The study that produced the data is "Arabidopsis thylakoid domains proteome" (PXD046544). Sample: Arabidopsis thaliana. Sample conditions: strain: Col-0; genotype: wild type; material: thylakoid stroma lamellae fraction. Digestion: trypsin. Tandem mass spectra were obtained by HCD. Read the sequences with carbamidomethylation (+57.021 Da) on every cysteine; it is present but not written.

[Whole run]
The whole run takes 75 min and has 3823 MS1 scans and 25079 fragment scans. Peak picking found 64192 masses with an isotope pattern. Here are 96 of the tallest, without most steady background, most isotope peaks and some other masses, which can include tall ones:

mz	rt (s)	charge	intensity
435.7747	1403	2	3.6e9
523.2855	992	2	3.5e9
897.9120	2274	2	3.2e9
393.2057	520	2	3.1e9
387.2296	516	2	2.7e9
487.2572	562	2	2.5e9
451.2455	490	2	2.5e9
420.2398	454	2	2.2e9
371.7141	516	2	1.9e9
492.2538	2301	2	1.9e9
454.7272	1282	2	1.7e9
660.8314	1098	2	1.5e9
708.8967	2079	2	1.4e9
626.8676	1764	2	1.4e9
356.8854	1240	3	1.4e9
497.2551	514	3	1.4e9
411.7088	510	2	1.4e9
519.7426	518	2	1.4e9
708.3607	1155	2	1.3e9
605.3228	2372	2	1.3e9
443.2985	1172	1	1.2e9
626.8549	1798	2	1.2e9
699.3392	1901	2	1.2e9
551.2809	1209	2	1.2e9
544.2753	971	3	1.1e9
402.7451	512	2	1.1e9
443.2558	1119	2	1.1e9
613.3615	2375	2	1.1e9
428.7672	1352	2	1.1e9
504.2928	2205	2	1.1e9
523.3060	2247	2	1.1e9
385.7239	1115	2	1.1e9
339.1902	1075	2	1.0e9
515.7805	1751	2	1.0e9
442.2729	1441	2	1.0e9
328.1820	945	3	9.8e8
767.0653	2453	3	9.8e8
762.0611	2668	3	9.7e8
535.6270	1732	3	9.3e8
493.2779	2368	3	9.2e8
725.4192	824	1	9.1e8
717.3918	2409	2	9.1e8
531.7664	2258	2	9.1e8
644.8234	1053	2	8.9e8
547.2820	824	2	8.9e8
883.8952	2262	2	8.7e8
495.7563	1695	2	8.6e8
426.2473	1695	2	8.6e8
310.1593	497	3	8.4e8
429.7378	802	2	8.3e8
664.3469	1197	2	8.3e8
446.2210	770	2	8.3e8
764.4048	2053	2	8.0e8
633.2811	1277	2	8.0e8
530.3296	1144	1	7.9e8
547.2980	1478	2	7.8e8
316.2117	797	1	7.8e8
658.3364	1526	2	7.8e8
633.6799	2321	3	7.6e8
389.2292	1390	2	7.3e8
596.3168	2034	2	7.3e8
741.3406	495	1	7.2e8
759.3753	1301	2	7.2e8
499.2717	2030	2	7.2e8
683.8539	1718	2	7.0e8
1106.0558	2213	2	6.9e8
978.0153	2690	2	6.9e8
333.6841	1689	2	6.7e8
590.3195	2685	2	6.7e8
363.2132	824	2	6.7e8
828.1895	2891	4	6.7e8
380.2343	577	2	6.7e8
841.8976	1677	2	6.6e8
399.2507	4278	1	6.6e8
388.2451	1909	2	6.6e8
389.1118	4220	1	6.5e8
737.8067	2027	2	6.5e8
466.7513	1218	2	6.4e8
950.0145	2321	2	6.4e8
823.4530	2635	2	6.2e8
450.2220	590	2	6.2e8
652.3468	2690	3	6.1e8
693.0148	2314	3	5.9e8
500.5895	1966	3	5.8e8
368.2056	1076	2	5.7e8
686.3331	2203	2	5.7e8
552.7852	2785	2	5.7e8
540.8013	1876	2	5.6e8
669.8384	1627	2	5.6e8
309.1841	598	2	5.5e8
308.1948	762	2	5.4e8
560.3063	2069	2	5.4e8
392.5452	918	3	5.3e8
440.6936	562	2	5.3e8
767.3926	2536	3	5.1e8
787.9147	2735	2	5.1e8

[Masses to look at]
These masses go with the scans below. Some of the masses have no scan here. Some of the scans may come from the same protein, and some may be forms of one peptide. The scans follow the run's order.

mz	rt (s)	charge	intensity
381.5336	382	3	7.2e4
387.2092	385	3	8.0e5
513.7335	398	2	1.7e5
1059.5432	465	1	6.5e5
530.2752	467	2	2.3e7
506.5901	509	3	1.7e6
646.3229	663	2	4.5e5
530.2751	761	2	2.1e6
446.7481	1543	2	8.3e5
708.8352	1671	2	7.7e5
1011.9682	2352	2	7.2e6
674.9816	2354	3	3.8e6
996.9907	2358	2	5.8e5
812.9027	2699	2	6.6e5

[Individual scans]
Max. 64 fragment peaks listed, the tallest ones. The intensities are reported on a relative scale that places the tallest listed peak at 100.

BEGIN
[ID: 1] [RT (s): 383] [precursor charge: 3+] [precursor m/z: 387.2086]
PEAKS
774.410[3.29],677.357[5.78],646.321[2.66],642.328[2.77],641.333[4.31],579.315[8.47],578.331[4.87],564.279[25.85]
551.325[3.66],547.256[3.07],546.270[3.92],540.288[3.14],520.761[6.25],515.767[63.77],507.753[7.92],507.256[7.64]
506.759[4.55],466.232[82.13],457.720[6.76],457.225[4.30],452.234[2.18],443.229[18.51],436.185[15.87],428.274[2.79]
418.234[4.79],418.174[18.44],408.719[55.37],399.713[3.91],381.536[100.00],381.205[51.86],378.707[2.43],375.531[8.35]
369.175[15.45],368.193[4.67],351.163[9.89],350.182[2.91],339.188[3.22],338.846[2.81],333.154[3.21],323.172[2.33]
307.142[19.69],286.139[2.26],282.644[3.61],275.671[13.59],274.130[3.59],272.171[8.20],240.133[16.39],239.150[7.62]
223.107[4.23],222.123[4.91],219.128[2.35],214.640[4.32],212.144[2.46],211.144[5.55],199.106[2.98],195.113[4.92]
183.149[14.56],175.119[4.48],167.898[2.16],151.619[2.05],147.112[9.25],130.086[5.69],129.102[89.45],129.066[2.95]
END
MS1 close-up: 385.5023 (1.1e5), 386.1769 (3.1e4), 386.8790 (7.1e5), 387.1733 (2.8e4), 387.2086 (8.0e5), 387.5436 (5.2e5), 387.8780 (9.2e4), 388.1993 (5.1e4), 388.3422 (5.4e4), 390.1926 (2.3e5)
Peak labels: 147.112 [y1] | 307.142 [y2] | 436.185 [y3] | 564.279 [y4] | 282.644 [y4^2] | 677.357 [y5] | 339.188 [y5^2] | 774.410 [y6] | 452.234 [y7^2] | 507.256 [b8^2] | 129.102 [y1-H2O] | 130.086 [y1-NH3] | 418.174 [y3-H2O] | 546.270 [y4-H2O] | 547.256 [y4-NH3] | 274.130 [y4-NH3^2] | 378.707 [y6-H2O^2] | 443.229 [y7-H2O^2] | 239.150 [b2-H2O] | 240.133 [b2-NH3] | 368.193 [b3-H2O] | 369.175 [b3-NH3] | 466.232 [b4-NH3] | 578.331 [b5-H2O] | 579.315 [b5-NH3] | 418.234 [b7-H2O^2] | 381.205 [parent-H2O^3] | 381.536 [parent-NH3^3] | 183.149 [int(PL-CO)] | 211.144 [int(PL)] | 507.753 [b8^2 isotope]
What it could be:
1) QKEPLKECK (confidence 99%)
Protein: 2-methyl-6-phytyl-1,4-hydroquinone methyltransferase, chloroplastic (VTE3, Q9LY74)

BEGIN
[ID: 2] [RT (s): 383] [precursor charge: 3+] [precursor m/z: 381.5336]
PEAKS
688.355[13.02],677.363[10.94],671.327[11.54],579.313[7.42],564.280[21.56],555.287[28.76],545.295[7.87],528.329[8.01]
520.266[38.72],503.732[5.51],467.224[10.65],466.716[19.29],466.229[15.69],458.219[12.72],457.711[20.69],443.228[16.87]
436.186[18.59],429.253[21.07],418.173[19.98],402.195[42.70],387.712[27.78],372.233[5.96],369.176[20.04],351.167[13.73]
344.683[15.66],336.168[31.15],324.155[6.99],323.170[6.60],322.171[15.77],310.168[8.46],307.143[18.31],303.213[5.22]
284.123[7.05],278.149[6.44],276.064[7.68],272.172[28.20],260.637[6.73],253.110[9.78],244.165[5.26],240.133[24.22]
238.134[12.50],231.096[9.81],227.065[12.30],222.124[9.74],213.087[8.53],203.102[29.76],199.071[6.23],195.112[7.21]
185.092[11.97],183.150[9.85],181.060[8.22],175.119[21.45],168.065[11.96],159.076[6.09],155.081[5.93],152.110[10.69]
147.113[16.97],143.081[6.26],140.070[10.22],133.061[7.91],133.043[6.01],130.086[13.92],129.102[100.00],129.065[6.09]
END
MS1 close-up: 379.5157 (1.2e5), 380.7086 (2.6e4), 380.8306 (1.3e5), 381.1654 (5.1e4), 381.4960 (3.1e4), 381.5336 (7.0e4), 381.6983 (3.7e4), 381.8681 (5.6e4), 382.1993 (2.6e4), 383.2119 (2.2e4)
Against scan 1, the neutral mass is about 17.02 Da lighter. Shared peaks include scan 1's y1, y2, y3, y4 and y5.
Peak labels: 147.113 [y1] | 307.143 [y2] | 436.186 [y3] | 564.280 [y4] | 677.363 [y5] | 387.712 [y6^2] | 240.133 [b2] | 369.176 [b3] | 185.092 [b3^2] | 466.229 [b4] | 579.313 [b5] | 129.102 [y1-H2O] | 130.086 [y1-NH3] | 418.173 [y3-H2O] | 443.228 [y7-H2O^2] | 222.124 [b2-H2O] | 351.167 [b3-H2O] | 133.043 [immonium C(cam)]
What it could be:
1) (pyro)-QKEPLKECK (confidence 99%)
Protein: 2-methyl-6-phytyl-1,4-hydroquinone methyltransferase, chloroplastic (VTE3, Q9LY74)

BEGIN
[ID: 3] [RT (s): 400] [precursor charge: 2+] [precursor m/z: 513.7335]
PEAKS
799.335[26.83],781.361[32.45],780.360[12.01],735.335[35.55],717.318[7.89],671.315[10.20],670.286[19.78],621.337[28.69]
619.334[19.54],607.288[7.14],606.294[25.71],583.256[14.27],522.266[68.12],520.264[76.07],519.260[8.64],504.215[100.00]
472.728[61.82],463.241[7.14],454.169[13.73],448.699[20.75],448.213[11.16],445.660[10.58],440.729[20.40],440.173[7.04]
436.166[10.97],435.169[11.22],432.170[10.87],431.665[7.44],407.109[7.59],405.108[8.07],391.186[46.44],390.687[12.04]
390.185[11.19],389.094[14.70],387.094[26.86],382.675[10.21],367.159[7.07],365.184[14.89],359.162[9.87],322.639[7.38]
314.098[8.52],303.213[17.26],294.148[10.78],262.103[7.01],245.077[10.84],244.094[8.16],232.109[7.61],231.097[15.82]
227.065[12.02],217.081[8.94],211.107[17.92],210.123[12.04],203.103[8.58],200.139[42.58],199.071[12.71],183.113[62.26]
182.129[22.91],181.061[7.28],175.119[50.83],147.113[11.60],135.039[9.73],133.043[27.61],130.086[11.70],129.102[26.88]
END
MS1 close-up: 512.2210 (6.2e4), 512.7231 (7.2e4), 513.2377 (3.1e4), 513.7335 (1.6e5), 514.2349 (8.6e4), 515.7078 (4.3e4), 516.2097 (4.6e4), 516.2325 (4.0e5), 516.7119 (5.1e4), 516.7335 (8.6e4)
Peak labels: 147.113 [y1] | 294.148 [y2] | 365.184 [y3] | 583.256 [y5] | 670.286 [y6] | 799.335 [y7] | 129.102 [y1-H2O] | 130.086 [y1-NH3] | 519.260 [y5-CH4SO] | 606.294 [y6-CH4SO] | 735.335 [y7-CH4SO] | 210.123 [b2-H2O] | 211.107 [b2-NH3] | 200.139 [a2]
What it could be:
1) QVESAM(ox)AM(ox)K (confidence 90%)
Protein: ALBINO3-like protein 1, chloroplastic (ALB4, Q9FYL3)

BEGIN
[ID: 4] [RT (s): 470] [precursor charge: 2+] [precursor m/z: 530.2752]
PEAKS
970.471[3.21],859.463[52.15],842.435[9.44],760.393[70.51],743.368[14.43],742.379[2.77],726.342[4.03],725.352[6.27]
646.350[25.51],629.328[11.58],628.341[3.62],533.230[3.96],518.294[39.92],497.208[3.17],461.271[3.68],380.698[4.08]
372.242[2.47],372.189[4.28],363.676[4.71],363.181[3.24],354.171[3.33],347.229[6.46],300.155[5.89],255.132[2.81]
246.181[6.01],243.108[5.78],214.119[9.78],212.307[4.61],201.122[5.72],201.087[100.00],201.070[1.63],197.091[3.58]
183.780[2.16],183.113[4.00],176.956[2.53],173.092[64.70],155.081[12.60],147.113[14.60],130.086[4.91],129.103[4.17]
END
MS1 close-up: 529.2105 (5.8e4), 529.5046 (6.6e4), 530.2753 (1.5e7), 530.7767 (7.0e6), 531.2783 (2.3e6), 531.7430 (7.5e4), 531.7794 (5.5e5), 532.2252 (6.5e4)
Peak labels: 147.113 [y1] | 246.181 [y2] | 347.229 [y3] | 461.271 [y4] | 518.294 [y5] | 646.350 [y6] | 760.393 [y7] | 380.698 [y7^2] | 859.463 [y8] | 201.087 [b2] | 300.155 [b3] | 129.103 [y1-H2O] | 130.086 [y1-NH3] | 628.341 [y6-H2O] | 629.328 [y6-NH3] | 742.379 [y7-H2O] | 743.368 [y7-NH3] | 372.189 [y7-NH3^2] | 842.435 [y8-NH3] | 173.092 [a2] | 183.113 [int(TV-H2O)] | 201.122 [int(TV)] | 214.119 [int(VN)] | 243.108 [int(NQ)]
What it could be:
1) AEVNQGNTVK (confidence 99%)
Protein: Large ribosomal subunit protein uL22c (rpl22, P56795)

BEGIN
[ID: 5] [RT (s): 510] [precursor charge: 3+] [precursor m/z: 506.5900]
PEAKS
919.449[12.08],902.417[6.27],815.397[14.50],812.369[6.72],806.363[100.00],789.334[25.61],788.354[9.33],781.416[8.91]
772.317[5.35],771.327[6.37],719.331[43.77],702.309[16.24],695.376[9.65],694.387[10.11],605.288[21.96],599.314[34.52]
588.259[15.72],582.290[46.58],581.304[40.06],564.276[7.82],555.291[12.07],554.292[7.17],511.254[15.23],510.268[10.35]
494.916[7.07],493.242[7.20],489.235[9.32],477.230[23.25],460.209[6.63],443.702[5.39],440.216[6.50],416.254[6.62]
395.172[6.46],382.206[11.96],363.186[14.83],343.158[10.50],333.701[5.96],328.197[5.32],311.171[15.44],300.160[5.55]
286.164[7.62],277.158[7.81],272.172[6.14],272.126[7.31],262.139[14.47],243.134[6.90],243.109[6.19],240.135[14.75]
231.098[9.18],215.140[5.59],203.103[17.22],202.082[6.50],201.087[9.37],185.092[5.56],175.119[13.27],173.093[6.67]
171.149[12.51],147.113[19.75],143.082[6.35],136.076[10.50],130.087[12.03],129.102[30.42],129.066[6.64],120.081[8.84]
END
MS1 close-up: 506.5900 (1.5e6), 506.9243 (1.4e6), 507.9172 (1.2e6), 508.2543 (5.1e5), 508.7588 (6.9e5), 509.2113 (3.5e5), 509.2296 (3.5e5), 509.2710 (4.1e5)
Peak labels: 147.113 [y1] | 262.139 [y2] | 363.186 [y3] | 477.230 [y4] | 605.288 [y5] | 719.331 [y6] | 806.363 [y7] | 919.449 [y8] | 328.197 [b3] | 599.314 [b6] | 300.160 [b6^2] | 129.102 [y1-H2O] | 130.087 [y1-NH3] | 173.093 [y3-H2O^2] | 588.259 [y5-NH3] | 702.309 [y6-NH3] | 788.354 [y7-H2O] | 789.334 [y7-NH3] | 395.172 [y7-NH3^2] | 902.417 [y8-NH3] | 240.135 [b2-NH3] | 120.081 [b2-H2O^2] | 311.171 [b3-NH3] | 440.216 [b4-NH3] | 510.268 [b5-H2O] | 511.254 [b5-NH3] | 581.304 [b6-H2O] | 582.290 [b6-NH3] | 694.387 [b7-H2O] | 695.376 [b7-NH3] | 781.416 [b8-H2O] | 143.082 [int(AA)] | 201.087 [int(AE)] | 202.082 [int(SN)] | 243.109 [int(NQ)] | 272.126 [int(AEA)] | 343.158 [int(AEAA)]
What it could be:
1) QKAEAALSNQNTDK (confidence 99%)
Protein: ALBINO3-like protein 1, chloroplastic (ALB4, Q9FYL3)

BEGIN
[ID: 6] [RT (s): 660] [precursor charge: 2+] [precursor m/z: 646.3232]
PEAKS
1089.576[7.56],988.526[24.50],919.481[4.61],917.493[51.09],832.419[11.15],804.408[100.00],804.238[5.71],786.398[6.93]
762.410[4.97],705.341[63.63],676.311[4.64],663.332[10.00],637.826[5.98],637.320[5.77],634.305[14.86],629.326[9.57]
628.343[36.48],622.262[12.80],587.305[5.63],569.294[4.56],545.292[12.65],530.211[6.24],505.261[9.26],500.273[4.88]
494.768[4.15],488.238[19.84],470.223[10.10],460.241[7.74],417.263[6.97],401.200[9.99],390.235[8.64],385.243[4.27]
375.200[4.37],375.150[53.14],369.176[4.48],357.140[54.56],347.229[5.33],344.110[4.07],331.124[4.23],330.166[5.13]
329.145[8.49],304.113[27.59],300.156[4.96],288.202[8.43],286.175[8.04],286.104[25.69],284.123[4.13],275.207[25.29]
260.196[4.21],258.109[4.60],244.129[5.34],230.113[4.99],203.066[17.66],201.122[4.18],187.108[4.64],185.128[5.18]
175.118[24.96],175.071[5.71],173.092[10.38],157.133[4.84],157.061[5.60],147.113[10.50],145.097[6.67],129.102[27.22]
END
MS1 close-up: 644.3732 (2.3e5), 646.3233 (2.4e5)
Peak labels: 147.113 [y1] | 275.207 [y2] | 390.235 [y3] | 505.261 [y4] | 634.305 [y5] | 705.341 [y6] | 804.408 [y7] | 917.493 [y8] | 988.526 [y9] | 494.768 [y9^2] | 1089.576 [y10] | 545.292 [y10^2] | 203.066 [b2] | 304.113 [b3] | 375.150 [b4] | 488.238 [b5] | 587.305 [b6] | 129.102 [y1-H2O] | 786.398 [y7-H2O] | 286.104 [b3-H2O] | 357.140 [b4-H2O] | 470.223 [b5-H2O] | 569.294 [b6-H2O] | 175.071 [a2] | 460.241 [a5] | 637.320 [parent-H2O^2] | 145.097 [int(TA-CO)] | 157.133 [int(AI-CO)] | 173.092 [int(TA)] | 185.128 [int(AI)] | 244.129 [int(DK)] | 286.175 [int(TAI)] | 300.156 [int(VAE)] | 385.243 [int(TAIV)] | 401.200 [int(DTAI)] | 637.826 [parent-H2O^2 isotope]
What it could be:
1) SDTAIVAEDDKK (confidence 99%)
Protein: ALBINO3-like protein 1, chloroplastic (ALB4, Q9FYL3)

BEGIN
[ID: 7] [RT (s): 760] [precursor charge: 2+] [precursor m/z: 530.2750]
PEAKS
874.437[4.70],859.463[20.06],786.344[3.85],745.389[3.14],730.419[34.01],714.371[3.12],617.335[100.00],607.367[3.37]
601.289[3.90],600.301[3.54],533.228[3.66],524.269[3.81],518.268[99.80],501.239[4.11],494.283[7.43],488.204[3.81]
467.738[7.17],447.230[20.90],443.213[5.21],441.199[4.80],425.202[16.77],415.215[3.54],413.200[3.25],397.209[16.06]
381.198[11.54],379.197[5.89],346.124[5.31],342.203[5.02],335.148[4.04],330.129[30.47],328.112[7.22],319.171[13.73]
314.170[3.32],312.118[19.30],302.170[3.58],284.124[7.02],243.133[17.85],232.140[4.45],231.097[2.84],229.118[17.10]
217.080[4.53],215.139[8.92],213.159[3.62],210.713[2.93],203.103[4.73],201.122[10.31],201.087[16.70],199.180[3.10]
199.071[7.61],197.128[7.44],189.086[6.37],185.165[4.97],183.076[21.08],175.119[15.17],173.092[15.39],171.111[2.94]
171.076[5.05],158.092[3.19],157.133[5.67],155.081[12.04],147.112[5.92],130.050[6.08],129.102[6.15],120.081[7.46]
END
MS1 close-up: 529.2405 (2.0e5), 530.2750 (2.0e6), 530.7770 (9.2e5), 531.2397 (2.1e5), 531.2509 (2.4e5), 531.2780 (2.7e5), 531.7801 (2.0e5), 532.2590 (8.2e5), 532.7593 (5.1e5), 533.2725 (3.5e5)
Peak labels: 175.119 [y1] | 232.140 [y2] | 319.171 [y3] | 447.230 [y4] | 518.268 [y5] | 617.335 [y6] | 730.419 [y7] | 859.463 [y8] | 201.087 [b2] | 330.129 [b3] | 443.213 [b4] | 158.092 [y1-NH3] | 501.239 [y5-NH3] | 183.076 [b2-H2O] | 312.118 [b3-H2O] | 425.202 [b4-H2O] | 524.269 [b5-H2O] | 173.092 [a2] | 415.215 [a4] | 171.111 [int(VA)] | 185.165 [int(IV-CO)] | 213.159 [int(IV)] | 215.139 [int(EI-CO)] | 243.133 [int(EI)] | 314.170 [int(AEI)] | 342.203 [int(EIV)]
What it could be:
1) EAEIVAQSGR (confidence 99%)
Protein: Protein translocase subunit SECA1, chloroplastic (SECA1, Q9SYI0)

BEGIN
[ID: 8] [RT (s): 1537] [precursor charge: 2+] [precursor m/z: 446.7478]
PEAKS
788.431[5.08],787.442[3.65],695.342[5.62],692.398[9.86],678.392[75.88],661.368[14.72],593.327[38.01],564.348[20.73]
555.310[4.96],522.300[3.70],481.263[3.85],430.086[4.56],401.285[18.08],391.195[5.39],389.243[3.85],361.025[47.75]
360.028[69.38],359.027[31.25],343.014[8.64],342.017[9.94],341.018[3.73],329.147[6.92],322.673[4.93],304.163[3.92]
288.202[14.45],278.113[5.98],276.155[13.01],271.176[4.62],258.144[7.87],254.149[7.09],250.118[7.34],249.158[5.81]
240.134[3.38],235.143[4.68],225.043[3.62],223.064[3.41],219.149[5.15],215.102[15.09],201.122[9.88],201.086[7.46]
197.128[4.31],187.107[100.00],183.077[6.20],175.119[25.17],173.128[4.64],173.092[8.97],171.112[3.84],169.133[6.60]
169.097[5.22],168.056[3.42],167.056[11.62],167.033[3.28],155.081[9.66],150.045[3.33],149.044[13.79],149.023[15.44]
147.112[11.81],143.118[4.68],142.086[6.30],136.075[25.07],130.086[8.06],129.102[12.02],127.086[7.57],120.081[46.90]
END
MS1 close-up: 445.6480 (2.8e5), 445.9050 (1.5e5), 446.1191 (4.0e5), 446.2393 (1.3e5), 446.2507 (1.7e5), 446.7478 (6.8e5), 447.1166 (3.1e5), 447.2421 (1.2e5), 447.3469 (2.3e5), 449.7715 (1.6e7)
Peak labels: 175.119 [y1] | 288.202 [y2] | 401.285 [y3] | 564.348 [y4] | 678.392 [y5] | 215.102 [b2] | 329.147 [b3] | 271.176 [y2-NH3] | 661.368 [y5-NH3] | 187.107 [a2] | 391.195 [int(NYI)] | 136.075 [immonium Y]
What it could be:
1) DVNYIIR (confidence 98%)
Protein: Protein translocase subunit SECA1, chloroplastic (SECA1, Q9SYI0)

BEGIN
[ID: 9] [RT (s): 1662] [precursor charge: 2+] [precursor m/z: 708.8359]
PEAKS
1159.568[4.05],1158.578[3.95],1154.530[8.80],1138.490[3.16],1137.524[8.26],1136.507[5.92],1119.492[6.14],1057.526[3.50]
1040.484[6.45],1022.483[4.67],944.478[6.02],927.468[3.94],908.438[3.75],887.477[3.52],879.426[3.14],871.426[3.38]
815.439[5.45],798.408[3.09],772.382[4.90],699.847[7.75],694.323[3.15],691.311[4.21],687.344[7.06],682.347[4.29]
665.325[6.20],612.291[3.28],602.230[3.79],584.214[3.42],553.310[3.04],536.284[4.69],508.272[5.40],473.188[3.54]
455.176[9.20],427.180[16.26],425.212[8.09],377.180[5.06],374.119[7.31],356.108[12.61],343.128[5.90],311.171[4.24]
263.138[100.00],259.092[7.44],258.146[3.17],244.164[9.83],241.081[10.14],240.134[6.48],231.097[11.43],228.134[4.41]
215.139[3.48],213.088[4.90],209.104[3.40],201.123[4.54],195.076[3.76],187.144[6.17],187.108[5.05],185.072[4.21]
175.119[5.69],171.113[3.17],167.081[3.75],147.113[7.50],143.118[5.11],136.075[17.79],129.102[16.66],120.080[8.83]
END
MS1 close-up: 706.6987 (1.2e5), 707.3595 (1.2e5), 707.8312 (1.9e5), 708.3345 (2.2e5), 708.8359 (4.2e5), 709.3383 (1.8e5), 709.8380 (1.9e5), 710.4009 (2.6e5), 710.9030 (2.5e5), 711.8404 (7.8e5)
Peak labels: 263.138 [y2] | 377.180 [y3] | 687.344 [y6] | 815.439 [y7] | 944.478 [y8] | 1158.578 [y10] | 259.092 [b2] | 374.119 [b3] | 473.188 [b4] | 602.230 [b5] | 1040.484 [b9] | 1154.530 [b10] | 798.408 [y7-NH3] | 241.081 [b2-H2O] | 356.108 [b3-H2O] | 455.176 [b4-H2O] | 584.214 [b5-H2O] | 908.438 [b8-H2O] | 1022.483 [b9-H2O] | 231.097 [a2] | 240.134 [int(EK-H2O)] | 258.146 [int(EK)] | 311.171 [int(PVN)] | 425.212 [int(PVNN)] | 120.080 [immonium F]
What it could be:
1) EEDVEKPVNNPF (confidence 99%)
Protein: 2-methyl-6-phytyl-1,4-hydroquinone methyltransferase, chloroplastic (VTE3, Q9LY74)

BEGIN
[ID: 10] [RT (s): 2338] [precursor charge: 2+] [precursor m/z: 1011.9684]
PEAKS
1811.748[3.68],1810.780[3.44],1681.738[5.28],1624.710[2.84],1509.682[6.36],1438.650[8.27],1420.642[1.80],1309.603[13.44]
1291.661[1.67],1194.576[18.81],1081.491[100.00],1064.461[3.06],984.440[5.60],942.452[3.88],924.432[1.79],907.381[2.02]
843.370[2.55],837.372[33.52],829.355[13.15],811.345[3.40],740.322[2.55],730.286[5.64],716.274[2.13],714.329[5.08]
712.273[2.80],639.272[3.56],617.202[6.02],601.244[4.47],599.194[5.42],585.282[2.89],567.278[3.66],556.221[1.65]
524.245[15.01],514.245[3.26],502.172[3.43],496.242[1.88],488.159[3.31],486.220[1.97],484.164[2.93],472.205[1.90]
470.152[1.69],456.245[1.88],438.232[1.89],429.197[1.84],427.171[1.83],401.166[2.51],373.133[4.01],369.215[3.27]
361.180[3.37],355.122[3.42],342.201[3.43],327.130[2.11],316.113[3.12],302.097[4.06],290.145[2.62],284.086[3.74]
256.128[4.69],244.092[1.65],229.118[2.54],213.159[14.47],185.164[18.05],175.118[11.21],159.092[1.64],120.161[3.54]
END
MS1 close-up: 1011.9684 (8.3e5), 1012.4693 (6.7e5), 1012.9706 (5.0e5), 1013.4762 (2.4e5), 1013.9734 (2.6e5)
Peak labels: 175.118 [y1] | 290.145 [y2] | 361.180 [y3] | 524.245 [y4] | 639.272 [y5] | 740.322 [y6] | 837.372 [y7] | 984.440 [y8] | 1081.491 [y9] | 1194.576 [y10] | 1309.603 [y11] | 1438.650 [y12] | 1509.682 [y13] | 1624.710 [y14] | 1681.738 [y15] | 1810.780 [y16] | 213.159 [b2] | 342.201 [b3] | 514.245 [b5] | 585.282 [b6] | 714.329 [b7] | 829.355 [b8] | 1064.461 [y9-NH3] | 1420.642 [y12-H2O] | 496.242 [b5-H2O] | 567.278 [b6-H2O] | 811.345 [b8-H2O] | 924.432 [b9-H2O] | 185.164 [a2] | 229.118 [int(VE)] | 244.092 [int(GDA)] | 284.086 [int(EGD-H2O)] | 302.097 [int(EGD)] | 316.113 [int(DAE)] | 373.133 [int(EGDA)] | 401.166 [int(VEGD)] | 429.197 [int(AEDL)]
What it could be:
1) IVEGDAEDLPFPTDYADR (confidence 99%)
Protein: 2-methyl-6-phytyl-1,4-hydroquinone methyltransferase, chloroplastic (VTE3, Q9LY74)

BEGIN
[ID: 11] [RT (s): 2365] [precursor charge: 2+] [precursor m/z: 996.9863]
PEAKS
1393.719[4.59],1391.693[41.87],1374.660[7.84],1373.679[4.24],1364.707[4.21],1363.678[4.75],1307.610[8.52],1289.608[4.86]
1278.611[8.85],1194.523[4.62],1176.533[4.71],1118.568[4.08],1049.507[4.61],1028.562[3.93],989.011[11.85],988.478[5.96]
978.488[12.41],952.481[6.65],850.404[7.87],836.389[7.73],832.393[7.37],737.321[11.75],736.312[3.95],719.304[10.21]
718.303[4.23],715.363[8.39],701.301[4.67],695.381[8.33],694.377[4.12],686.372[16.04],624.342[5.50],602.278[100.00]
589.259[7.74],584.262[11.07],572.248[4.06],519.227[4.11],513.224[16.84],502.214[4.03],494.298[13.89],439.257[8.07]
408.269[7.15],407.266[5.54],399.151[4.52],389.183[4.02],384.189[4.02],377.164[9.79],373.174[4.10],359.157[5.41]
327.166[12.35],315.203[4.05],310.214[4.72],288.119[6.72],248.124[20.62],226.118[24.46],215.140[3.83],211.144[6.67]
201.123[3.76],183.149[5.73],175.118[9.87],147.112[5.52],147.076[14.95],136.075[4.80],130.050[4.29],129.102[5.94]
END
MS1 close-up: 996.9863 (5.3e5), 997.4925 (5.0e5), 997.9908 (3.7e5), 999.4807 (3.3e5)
Peak labels: 377.164 [y4] | 602.278 [y6] | 715.363 [y7] | 737.321 [b6] | 836.389 [b7] | 1278.611 [b11] | 1391.693 [b12] | 952.481 [b17^2] | 359.157 [y4-H2O] | 584.262 [y6-H2O] | 226.118 [b2-H2O] | 389.183 [b3-H2O] | 719.304 [b6-H2O] | 1373.679 [b12-H2O] | 1374.660 [b12-NH3] | 988.478 [parent-NH3^2] | 183.149 [int(IP-CO)] | 211.144 [int(IP)] | 288.119 [int(TGE)] | 327.166 [int(PQT)] | 384.189 [int(PQTG)] | 136.075 [immonium Y]
What it could be:
1) KDYGSWVSNQLIPQTGEA (confidence 90%)
Protein: Cytochrome c oxidase subunit 2 (COX2, P93285)

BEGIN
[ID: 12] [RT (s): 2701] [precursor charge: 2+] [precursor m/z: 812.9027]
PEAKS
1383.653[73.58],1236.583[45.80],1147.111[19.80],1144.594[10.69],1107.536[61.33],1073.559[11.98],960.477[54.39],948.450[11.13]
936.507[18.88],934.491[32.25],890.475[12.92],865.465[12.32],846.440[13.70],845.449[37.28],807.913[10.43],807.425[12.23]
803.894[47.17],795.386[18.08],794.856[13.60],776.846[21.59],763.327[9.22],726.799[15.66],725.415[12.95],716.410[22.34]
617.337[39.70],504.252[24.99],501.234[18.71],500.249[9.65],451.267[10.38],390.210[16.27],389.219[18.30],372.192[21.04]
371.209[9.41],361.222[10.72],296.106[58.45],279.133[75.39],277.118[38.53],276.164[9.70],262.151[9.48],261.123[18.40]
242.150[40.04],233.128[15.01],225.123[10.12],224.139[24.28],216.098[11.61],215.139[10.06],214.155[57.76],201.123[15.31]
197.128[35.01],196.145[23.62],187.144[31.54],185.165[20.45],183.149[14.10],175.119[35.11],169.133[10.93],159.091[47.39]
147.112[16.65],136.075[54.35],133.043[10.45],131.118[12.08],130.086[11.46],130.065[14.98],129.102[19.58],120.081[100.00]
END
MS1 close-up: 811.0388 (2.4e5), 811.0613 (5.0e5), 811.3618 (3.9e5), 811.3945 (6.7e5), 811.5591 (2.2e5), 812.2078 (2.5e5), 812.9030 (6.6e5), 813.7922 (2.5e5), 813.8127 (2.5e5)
Peak labels: 175.119 [y1] | 390.210 [y3] | 504.252 [y4] | 617.337 [y5] | 716.410 [y6] | 845.449 [y7] | 960.477 [y8] | 1107.536 [y9] | 1236.583 [y10] | 1383.653 [y11] | 242.150 [b2] | 389.219 [b3] | 224.139 [b2-H2O] | 225.123 [b2-NH3] | 371.209 [b3-H2O] | 372.192 [b3-NH3] | 500.249 [b4-H2O] | 501.234 [b4-NH3] | 763.327 [b6-NH3] | 214.155 [a2] | 361.222 [a3] | 803.894 [parent-H2O^2] | 216.098 [int(SQ)] | 277.118 [int(FE)] | 120.081 [immonium F]
What it could be:
1) QLFEFDEVLNSQR (confidence 99%)
Protein: Protein translocase subunit SECA1, chloroplastic (SECA1, Q9SYI0)

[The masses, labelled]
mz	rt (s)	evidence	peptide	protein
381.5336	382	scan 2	(pyro)-QKEPLKECK	VTE3
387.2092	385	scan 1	QKEPLKECK	VTE3
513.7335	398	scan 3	QVESAM(ox)AM(ox)K	ALB4
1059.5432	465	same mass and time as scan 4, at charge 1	AEVNQGNTVK	rpl22
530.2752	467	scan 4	AEVNQGNTVK	rpl22
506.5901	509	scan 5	QKAEAALSNQNTDK	ALB4
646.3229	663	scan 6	SDTAIVAEDDKK	ALB4
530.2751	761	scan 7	EAEIVAQSGR	SECA1
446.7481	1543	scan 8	DVNYIIR	SECA1
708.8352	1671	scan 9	EEDVEKPVNNPF	VTE3
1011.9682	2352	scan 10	IVEGDAEDLPFPTDYADR	VTE3
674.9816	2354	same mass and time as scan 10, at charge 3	IVEGDAEDLPFPTDYADR	VTE3
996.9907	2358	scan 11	KDYGSWVSNQLIPQTGEA	COX2
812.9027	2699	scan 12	QLFEFDEVLNSQR	SECA1

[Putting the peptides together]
- Scans 1, 2, 9 and 10: 3 peptides of 2-methyl-6-phytyl-1,4-hydroquinone methyltransferase, chloroplastic (VTE3, Q9LY74). These scans cover residues 152-178 and 291-302 of its 338 residues.
- Scans 3, 5 and 6: 3 peptides of ALBINO3-like protein 1, chloroplastic (ALB4, Q9FYL3). These scans cover residues 146-154, 418-431 and 439-450 of its 499 residues.
- Scans 7, 8 and 12: 3 peptides of Protein translocase subunit SECA1, chloroplastic (SECA1, Q9SYI0). These scans cover residues 378-384, 544-553 and 790-802 of its 1022 residues.